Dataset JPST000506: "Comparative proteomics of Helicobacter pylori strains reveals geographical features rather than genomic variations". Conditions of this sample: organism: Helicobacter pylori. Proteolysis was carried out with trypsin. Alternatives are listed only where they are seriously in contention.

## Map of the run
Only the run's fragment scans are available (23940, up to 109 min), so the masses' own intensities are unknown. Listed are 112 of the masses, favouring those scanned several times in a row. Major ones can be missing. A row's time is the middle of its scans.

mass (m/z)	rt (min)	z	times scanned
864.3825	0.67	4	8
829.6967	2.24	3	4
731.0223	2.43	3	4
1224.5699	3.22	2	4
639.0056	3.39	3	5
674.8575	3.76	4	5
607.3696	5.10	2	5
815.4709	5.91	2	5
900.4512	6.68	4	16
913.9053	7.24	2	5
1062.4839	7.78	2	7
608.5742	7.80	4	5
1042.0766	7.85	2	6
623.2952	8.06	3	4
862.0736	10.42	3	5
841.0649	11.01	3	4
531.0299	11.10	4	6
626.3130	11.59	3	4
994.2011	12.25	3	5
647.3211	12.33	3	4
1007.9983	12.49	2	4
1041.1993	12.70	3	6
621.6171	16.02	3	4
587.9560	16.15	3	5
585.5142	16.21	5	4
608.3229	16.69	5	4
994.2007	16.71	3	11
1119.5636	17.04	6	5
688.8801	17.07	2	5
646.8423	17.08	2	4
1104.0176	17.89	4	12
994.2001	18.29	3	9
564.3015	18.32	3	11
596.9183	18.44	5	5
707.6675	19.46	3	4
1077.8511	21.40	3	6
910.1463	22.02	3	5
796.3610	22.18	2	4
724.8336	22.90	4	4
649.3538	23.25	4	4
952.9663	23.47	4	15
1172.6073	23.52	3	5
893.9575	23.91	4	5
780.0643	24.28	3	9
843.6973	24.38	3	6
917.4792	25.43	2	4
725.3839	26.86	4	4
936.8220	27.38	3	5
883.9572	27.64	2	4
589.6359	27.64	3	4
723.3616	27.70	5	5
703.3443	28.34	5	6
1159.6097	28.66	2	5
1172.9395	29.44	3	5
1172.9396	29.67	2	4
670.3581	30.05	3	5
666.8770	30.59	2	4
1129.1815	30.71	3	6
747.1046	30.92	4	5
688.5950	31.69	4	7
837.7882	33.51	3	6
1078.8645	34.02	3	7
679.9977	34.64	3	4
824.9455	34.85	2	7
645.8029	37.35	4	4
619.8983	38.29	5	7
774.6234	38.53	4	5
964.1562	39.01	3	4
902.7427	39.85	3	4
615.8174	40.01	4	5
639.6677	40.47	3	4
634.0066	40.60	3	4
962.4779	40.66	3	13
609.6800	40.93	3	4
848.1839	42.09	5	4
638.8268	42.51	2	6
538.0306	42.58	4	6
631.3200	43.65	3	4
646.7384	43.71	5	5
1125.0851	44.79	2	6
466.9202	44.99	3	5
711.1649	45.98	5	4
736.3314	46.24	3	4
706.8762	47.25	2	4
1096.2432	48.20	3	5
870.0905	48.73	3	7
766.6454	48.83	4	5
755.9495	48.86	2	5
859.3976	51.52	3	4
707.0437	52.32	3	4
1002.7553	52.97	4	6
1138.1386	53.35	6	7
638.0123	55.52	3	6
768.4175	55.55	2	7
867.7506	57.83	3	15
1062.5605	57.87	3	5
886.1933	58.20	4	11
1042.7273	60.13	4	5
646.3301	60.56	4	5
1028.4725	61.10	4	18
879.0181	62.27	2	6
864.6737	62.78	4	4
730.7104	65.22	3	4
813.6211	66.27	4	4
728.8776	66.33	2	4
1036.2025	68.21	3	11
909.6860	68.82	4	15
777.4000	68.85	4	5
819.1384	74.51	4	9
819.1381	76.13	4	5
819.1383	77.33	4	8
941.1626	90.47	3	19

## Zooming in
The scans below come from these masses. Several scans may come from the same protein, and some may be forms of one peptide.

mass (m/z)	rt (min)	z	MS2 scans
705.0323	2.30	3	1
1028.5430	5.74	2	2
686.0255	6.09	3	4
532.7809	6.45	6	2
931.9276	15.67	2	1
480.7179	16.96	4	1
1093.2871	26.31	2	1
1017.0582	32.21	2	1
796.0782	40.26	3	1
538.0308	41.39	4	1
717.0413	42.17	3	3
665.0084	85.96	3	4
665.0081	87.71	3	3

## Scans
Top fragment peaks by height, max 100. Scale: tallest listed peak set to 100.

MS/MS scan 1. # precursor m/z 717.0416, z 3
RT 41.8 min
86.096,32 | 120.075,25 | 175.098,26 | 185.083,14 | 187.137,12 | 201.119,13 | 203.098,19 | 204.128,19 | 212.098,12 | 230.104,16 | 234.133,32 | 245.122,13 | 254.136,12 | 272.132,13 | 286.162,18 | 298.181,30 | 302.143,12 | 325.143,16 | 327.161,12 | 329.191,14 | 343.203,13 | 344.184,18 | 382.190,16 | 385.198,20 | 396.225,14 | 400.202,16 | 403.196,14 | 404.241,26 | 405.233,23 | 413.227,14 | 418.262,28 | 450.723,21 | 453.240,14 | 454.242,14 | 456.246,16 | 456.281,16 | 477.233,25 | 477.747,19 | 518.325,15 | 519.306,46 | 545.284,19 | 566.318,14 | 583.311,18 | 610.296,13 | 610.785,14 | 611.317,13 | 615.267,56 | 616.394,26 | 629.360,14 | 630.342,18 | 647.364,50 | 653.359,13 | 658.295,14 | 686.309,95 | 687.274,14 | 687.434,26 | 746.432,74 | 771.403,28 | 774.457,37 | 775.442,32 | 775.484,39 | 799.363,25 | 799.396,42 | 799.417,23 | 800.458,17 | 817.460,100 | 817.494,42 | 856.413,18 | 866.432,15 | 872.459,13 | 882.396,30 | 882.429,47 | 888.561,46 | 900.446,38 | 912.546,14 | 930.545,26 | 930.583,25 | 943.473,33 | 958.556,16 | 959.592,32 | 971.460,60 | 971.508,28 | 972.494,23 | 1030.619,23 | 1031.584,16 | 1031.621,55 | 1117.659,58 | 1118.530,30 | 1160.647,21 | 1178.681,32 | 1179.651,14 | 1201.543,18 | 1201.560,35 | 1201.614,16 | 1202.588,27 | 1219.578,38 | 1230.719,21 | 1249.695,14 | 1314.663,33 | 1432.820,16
Annotated peaks: nothing assigned
Suggested sequence: unassigned

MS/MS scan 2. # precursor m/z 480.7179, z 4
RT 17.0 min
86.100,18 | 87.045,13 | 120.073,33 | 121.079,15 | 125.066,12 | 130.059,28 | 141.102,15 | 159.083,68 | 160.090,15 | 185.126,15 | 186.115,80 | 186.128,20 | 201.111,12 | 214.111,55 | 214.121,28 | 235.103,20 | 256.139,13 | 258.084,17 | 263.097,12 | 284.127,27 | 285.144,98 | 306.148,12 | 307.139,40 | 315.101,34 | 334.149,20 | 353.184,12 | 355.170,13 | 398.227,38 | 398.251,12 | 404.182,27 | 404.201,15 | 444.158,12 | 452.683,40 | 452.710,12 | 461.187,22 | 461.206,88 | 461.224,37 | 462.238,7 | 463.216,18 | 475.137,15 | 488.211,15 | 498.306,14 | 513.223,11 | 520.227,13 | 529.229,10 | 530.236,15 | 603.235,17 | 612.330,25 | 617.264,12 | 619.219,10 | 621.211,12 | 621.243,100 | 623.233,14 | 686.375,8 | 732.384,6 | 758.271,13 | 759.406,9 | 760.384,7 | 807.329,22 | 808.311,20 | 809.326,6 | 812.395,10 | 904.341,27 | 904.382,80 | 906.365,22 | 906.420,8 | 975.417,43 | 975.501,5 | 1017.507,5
Annotated peaks: 307.14 [y2] | 404.20 [y3] | 461.22 [y4] | 621.24 [y5] | 807.33 [y6] | 904.38 [y7] | 975.42 [y8] | 488.21 [y8(2+)] | 214.12 [b2] | 612.33 [b6] | 759.41 [b7] | 758.27 [internal PWC(+57.02)GPC(+57.02)]
Suggested sequence: (+57.02)-GVALVDFWAPWC(+57.02)GPC(+57.02)K [moderate, 65%]; else none of these [very low, 35%]
Protein: Thioredoxin (trxA, P66928), if the peptide is right

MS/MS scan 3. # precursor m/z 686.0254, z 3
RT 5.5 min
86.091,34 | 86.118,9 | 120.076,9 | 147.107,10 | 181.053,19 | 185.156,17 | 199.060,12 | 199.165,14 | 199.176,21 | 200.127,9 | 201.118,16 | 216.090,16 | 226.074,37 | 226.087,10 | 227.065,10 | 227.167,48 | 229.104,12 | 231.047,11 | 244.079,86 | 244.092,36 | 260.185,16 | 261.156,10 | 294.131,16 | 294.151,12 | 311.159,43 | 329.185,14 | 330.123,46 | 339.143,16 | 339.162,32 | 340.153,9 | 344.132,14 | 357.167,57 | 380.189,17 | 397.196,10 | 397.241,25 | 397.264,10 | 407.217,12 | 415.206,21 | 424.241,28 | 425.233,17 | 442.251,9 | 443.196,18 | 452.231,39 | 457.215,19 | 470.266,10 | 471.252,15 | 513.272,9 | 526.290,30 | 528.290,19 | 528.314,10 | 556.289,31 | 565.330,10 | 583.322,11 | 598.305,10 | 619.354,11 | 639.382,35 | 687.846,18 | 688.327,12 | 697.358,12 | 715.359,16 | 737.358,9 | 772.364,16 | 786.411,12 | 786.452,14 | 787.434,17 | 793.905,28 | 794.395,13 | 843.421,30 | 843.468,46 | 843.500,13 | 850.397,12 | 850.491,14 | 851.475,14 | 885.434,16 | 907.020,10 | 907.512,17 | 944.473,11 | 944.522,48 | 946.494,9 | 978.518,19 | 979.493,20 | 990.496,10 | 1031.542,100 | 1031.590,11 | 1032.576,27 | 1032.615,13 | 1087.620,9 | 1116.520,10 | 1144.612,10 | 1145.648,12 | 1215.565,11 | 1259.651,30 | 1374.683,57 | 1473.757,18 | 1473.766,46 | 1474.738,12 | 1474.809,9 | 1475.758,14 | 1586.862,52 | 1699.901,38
Annotated peaks: 397.26 [y3] | 526.29 [y4] | 639.38 [y5] | 786.45 [y6] | 843.47 [y7] | 944.52 [y8] | 1031.54 [y9] | 1259.65 [y11] | 1374.68 [y12] | 687.85 [y12(2+)] | 1473.76 [y13] | 1586.86 [y14] | 1699.90 [y15] | 907.02 [y16(2+)] | 244.09 [b2] | 470.27 [b4] | 226.09 [b2-H2O] | 227.07 [b2-NH3] | 339.16 [b3-H2O] | 340.15 [b3-NH3] | 565.33 [b5-H2O] | 946.49 [b17-H2O(2+)] | 329.19 [a3]
Suggested sequence: ENIIIVDDLSTGFLEHIK [low, 50%]; else ENIIIVDDLSTGFLEHLK [low, 50%]
The I/L forms fit the peaks equally well.
Protein: UDP-glucose 4-epimerase (BB451_04870, A0AB73QI52)

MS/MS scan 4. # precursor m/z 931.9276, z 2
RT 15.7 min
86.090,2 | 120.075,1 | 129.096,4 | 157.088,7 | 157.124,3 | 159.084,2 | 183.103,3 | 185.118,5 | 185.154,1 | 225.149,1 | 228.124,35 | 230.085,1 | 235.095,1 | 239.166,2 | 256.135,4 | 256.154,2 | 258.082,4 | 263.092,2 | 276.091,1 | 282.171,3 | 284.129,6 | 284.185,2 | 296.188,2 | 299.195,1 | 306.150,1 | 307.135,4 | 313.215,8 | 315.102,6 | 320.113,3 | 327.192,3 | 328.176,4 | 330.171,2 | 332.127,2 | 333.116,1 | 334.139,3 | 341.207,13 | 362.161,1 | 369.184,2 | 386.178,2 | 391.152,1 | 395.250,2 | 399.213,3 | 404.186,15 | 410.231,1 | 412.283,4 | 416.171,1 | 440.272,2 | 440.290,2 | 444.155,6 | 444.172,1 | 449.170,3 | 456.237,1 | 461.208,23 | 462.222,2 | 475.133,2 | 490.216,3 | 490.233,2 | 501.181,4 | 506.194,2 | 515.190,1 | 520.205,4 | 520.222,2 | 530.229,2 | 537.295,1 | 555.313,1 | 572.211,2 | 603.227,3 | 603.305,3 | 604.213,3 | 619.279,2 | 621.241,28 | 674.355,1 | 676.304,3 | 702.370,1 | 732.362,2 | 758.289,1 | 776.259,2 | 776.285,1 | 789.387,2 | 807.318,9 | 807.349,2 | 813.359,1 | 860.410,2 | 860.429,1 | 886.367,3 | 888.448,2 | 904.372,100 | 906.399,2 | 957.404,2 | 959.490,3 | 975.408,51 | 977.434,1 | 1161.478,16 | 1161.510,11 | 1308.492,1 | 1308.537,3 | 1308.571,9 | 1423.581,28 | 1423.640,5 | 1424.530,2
Annotated peaks: 307.14 [y2] | 404.19 [y3] | 461.21 [y4] | 621.24 [y5] | 807.32 [y6] | 904.37 [y7] | 975.41 [y8] | 1161.51 [y9] | 1308.57 [y10] | 1423.58 [y11] | 440.29 [b5] | 555.31 [b6] | 702.37 [b7] | 888.45 [b8] | 959.49 [b9] | 604.21 [y5-NH3] | 537.30 [b6-H2O]
Suggested sequence: GVALVDFWAPWC(+57.02)GPC(+57.02)K [high, 90%]
Protein: Thioredoxin (trxA, P66928)

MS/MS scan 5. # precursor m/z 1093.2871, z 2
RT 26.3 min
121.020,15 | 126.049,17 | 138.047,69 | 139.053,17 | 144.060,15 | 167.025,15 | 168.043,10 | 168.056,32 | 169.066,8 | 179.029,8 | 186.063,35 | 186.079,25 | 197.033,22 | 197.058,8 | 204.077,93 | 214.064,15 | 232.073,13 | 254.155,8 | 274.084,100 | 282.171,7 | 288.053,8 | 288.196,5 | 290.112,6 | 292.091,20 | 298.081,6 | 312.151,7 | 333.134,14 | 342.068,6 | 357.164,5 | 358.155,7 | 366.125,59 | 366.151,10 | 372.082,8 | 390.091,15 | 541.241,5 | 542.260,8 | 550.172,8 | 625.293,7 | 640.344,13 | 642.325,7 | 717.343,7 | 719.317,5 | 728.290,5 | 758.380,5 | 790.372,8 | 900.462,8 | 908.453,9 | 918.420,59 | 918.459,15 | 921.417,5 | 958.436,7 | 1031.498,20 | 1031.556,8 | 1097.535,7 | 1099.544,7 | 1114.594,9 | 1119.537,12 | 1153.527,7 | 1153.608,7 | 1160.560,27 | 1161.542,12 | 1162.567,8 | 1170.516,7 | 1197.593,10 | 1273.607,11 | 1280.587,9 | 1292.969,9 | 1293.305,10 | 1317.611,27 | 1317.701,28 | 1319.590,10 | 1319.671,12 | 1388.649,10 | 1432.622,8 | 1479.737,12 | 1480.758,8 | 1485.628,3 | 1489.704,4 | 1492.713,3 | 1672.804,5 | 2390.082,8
Annotated peaks: nothing assigned
Suggested sequence: unknown

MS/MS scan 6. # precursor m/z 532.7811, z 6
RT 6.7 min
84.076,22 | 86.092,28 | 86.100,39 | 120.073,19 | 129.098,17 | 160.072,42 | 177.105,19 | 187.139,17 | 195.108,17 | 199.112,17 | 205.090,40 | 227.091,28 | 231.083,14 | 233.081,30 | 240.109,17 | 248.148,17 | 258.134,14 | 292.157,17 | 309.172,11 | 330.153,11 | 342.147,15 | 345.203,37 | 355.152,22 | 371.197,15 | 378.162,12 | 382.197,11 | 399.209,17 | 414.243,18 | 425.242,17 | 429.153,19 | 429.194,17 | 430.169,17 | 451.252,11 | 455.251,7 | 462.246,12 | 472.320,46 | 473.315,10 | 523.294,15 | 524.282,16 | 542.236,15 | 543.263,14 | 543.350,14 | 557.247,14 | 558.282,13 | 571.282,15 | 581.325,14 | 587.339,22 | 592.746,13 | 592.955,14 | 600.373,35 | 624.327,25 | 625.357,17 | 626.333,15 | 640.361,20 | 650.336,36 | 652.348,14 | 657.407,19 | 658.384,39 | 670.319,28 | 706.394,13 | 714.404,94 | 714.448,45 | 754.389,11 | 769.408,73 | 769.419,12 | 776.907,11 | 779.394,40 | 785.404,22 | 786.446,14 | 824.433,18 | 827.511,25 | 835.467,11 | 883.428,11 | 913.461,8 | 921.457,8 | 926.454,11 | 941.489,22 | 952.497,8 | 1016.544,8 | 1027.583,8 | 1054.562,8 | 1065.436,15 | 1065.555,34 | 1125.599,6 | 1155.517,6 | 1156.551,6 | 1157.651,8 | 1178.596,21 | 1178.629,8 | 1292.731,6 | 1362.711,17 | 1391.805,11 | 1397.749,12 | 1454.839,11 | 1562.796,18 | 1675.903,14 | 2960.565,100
Annotated peaks: nothing assigned
Suggested sequence: no peptide assigned

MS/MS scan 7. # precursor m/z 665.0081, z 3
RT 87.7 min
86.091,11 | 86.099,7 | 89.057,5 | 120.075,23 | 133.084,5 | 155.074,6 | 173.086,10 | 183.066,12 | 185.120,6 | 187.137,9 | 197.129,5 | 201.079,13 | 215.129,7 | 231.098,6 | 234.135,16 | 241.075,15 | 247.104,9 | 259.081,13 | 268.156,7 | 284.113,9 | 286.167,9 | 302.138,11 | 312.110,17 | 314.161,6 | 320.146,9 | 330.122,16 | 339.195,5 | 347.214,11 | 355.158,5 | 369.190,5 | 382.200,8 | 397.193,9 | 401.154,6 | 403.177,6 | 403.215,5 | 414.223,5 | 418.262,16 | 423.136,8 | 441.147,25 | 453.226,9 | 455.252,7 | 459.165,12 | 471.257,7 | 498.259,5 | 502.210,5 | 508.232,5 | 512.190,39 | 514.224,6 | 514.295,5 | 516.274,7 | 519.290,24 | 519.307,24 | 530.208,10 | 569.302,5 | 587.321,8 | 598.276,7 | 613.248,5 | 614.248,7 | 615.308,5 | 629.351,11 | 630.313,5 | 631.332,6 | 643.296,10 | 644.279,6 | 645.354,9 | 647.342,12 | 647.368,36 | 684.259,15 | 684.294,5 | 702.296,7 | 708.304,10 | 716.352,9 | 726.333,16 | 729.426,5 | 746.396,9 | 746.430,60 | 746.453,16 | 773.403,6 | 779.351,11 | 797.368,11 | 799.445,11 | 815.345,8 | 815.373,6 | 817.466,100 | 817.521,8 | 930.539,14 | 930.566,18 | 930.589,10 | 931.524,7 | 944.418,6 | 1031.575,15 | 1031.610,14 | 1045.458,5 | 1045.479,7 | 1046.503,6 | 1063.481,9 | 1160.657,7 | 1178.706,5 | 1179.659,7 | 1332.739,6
Annotated peaks: nothing assigned
Suggested sequence: no confident match

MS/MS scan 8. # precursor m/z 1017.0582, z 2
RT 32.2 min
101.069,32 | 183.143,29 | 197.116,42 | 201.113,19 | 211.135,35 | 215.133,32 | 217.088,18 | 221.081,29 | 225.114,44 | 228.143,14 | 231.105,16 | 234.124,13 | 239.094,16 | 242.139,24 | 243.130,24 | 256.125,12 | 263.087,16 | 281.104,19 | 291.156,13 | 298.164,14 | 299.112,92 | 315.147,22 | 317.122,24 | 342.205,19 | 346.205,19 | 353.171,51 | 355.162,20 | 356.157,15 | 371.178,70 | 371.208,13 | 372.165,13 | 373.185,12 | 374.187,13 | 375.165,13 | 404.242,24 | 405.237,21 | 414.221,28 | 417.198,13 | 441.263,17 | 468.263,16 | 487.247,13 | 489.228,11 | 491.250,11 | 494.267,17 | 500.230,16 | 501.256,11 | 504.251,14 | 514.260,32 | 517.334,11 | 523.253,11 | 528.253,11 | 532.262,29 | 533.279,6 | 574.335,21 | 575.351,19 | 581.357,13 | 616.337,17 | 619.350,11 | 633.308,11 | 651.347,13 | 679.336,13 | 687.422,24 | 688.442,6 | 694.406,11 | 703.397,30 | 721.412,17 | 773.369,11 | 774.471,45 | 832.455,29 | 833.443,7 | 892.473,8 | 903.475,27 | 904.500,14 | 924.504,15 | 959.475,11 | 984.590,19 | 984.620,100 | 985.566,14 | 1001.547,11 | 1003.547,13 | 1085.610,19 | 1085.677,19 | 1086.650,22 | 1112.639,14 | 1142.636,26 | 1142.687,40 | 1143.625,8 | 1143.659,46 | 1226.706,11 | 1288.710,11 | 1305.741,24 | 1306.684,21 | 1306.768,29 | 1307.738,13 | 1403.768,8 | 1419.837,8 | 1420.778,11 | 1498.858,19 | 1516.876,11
Annotated peaks: 517.33 [y5] | 774.47 [y8] | 984.62 [y10] | 1085.68 [y11] | 1142.69 [y12] | 1305.74 [y13] | 243.13 [b2] | 1288.71 [y13-NH3] | 1498.86 [y15-NH3]
Suggested sequence: ELQFPLYGTPLSLGLIGSK [high, 90%]
Protein: Ribonuclease J (rnj, P56185)

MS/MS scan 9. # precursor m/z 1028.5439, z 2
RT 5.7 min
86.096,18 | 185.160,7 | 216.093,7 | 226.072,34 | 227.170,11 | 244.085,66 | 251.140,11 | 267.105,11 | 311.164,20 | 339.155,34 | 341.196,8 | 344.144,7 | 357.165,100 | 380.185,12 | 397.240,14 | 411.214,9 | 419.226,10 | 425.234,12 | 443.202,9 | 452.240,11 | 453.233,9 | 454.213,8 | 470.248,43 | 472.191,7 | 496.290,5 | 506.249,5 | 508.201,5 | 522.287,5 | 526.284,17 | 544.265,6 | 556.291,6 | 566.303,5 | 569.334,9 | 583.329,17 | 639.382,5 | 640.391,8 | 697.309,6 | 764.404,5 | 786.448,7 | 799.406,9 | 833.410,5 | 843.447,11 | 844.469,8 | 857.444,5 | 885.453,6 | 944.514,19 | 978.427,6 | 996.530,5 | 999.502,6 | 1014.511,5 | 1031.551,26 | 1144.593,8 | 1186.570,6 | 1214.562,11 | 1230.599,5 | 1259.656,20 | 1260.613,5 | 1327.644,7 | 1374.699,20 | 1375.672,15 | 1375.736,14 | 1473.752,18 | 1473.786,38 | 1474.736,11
Annotated peaks: 639.38 [y5] | 786.45 [y6] | 944.51 [y8] | 1031.55 [y9] | 1259.66 [y11] | 1374.70 [y12] | 1473.75 [y13] | 1014.51 [y9-NH3] | 453.23 [b4-NH3] | 86.10 [immonium L/I]
Suggested sequence: ENIIIVDDLSTGFLEHIK [low, 45%]; else ENIIIVDDLSTGFLEHLK [low, 45%]
The I/L forms fit the peaks equally well.
Protein: UDP-glucose 4-epimerase (BB451_04870, A0AB73QI52)

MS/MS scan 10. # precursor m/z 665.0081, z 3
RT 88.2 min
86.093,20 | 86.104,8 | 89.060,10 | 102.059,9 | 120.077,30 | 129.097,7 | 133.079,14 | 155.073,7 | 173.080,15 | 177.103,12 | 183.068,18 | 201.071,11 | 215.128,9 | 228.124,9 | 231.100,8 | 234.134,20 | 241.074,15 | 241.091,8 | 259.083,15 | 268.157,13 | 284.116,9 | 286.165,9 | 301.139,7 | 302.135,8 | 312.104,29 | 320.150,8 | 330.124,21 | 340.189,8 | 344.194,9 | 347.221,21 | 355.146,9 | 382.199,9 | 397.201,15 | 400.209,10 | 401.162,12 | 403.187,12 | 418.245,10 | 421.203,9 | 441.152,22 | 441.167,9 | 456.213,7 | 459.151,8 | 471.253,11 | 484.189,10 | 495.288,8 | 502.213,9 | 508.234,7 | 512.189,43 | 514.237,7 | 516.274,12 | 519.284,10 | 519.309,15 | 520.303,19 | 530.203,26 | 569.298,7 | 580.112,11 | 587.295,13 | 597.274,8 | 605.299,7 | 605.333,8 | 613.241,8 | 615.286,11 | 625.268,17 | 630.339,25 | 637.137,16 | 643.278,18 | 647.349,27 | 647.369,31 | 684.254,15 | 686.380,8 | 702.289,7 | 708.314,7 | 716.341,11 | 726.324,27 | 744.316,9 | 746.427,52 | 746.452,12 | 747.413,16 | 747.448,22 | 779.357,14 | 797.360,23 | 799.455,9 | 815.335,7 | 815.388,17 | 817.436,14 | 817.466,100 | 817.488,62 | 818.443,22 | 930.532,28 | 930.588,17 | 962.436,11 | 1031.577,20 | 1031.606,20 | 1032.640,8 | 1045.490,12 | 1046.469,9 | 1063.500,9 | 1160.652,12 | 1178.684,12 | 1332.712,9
Annotated peaks: nothing assigned
Suggested sequence: no peptide assigned

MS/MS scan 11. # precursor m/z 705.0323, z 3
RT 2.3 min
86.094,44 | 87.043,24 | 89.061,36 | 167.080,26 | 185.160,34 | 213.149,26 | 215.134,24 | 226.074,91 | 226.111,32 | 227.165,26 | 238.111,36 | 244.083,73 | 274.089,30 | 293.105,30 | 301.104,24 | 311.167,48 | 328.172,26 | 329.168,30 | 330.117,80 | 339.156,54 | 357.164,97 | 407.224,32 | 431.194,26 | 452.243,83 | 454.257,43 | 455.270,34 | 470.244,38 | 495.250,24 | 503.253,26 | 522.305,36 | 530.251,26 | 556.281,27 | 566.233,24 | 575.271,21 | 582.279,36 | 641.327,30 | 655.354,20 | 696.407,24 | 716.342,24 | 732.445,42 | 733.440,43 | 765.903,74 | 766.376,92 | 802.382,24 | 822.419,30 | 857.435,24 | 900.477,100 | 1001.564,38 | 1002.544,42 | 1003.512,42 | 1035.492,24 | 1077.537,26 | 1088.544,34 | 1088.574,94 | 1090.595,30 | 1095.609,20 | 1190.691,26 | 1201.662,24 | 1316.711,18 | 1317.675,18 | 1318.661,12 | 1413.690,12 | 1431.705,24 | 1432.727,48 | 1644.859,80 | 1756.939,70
Annotated peaks: 696.41 [y5] | 900.48 [y7] | 1088.57 [y9] | 1201.66 [y10] | 1431.71 [y12] | 765.90 [y13(2+)] | 1756.94 [y15] | 1413.69 [y12-H2O] | 452.24 [b4-H2O] | 86.09 [immonium L/I]
Suggested sequence: ENIIIVDDLSTGFLEH(+57.02)IK [very low, 25%]; else ENIIIVDDLSTGFLE(+57.02)HIK [very low, 5%]; else ENIIIVDDLSTGFLE(+57.02)HLK [very low, 5%]; else none of these [moderate, 65%]
Protein: UDP-glucose 4-epimerase (BB451_04870, A0AB73QI52), if the peptide is right

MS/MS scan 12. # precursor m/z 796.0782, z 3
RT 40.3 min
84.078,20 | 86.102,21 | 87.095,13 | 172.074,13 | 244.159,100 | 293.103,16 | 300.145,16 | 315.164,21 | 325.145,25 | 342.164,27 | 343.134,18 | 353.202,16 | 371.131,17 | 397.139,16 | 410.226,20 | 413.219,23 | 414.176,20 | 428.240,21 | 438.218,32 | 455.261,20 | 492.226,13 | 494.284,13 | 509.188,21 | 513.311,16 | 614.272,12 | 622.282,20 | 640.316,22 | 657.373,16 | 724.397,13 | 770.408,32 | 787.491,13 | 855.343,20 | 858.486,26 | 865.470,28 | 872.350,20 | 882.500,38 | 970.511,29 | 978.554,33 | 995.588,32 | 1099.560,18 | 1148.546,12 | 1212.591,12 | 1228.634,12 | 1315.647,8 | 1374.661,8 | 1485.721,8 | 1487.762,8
Annotated peaks: 770.41 [y7] | 1099.56 [y10] | 1228.63 [y11] | 455.26 [b5] | 882.50 [b9] | 995.59 [b10] | 1374.66 [y12-NH3] | 1487.76 [y13-NH3] | 325.15 [b4-NH3] | 865.47 [b9-NH3] | 978.55 [b10-NH3] | 315.16 [internal LSN] | 343.13 [internal NNN] | 414.18 [internal NNNA] | 509.19 [internal YEES]
Suggested sequence: GLGNILSNIIYEESLNNNAIPK [high, 90%]
Protein: Toxin (F7218_05675, A0A7K1P1H8)

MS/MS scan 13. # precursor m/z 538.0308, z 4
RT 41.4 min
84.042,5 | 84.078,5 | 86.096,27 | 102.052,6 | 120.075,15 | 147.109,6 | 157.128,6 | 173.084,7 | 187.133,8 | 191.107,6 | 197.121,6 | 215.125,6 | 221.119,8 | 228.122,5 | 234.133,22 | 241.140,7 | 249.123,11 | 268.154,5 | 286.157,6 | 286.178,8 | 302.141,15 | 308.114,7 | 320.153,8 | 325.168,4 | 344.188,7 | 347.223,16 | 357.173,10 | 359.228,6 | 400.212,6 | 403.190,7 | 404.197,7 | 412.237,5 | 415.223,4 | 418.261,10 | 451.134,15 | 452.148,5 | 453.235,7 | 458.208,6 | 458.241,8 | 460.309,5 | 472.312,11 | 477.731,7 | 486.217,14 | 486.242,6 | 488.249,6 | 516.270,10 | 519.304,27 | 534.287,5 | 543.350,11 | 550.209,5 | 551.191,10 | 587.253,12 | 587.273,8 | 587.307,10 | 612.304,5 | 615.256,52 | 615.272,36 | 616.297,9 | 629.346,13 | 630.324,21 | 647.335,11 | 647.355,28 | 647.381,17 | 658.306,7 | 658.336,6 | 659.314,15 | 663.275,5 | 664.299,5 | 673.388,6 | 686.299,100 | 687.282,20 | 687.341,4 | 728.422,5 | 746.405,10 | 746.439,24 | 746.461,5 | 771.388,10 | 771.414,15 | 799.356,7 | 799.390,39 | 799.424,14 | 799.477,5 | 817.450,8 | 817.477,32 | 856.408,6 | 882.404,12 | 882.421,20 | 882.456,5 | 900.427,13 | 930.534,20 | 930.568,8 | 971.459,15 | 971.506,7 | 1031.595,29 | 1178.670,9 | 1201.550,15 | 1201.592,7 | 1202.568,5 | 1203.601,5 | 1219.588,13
Annotated peaks: nothing assigned
Suggested sequence: no confident match

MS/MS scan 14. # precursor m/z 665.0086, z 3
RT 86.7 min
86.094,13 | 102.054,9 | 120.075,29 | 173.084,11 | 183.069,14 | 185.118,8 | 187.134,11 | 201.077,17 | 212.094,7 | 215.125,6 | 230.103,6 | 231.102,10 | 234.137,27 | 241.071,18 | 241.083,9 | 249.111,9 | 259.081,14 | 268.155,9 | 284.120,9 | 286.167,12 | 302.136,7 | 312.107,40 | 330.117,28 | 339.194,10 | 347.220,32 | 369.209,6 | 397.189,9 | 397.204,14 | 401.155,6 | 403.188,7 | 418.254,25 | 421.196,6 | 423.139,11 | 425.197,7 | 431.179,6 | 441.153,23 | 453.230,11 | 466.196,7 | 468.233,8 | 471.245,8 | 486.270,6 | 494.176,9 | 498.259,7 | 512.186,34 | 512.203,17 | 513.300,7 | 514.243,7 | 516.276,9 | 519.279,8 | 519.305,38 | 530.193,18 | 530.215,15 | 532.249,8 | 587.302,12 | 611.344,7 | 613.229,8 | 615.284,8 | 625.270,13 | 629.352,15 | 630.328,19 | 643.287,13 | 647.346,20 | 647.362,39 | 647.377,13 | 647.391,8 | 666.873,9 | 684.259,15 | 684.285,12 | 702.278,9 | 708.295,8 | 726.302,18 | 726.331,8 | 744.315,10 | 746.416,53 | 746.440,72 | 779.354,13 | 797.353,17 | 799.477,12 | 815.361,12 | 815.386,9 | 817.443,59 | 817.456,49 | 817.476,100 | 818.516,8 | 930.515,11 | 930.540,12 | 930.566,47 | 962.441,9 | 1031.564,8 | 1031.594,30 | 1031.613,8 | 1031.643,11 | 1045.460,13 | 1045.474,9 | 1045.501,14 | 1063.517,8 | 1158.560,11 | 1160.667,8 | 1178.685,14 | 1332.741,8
Annotated peaks: nothing assigned
Suggested sequence: unknown

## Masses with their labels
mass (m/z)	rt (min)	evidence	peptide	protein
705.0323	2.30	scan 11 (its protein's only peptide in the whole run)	ENIIIVDDLSTGFLEH(+57.02)IK (only a guess)	UDP-glucose 4-epimerase (A0AB73QI52), if the peptide is right (rests on one peptide)
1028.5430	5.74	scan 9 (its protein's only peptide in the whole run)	ENIIIVDDLSTGFLEHIK (I or L uncertain)	UDP-glucose 4-epimerase (A0AB73QI52) (rests on one peptide)
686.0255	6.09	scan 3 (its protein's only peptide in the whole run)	ENIIIVDDLSTGFLEHIK (I or L uncertain)	UDP-glucose 4-epimerase (A0AB73QI52) (rests on one peptide)
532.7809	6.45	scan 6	not assigned	-
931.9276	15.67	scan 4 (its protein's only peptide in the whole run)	GVALVDFWAPWC(+57.02)GPC(+57.02)K	trxA (rests on one peptide)
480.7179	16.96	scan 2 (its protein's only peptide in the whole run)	(+57.02)-GVALVDFWAPWC(+57.02)GPC(+57.02)K (uncertain)	trxA, if the peptide is right (rests on one peptide)
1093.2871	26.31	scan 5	not assigned	-
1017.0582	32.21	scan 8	ELQFPLYGTPLSLGLIGSK	rnj
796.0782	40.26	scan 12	GLGNILSNIIYEESLNNNAIPK	Toxin (A0A7K1P1H8)
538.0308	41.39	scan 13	not assigned	-
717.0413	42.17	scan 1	not assigned	-
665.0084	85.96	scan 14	not assigned	-
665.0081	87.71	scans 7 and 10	not assigned	-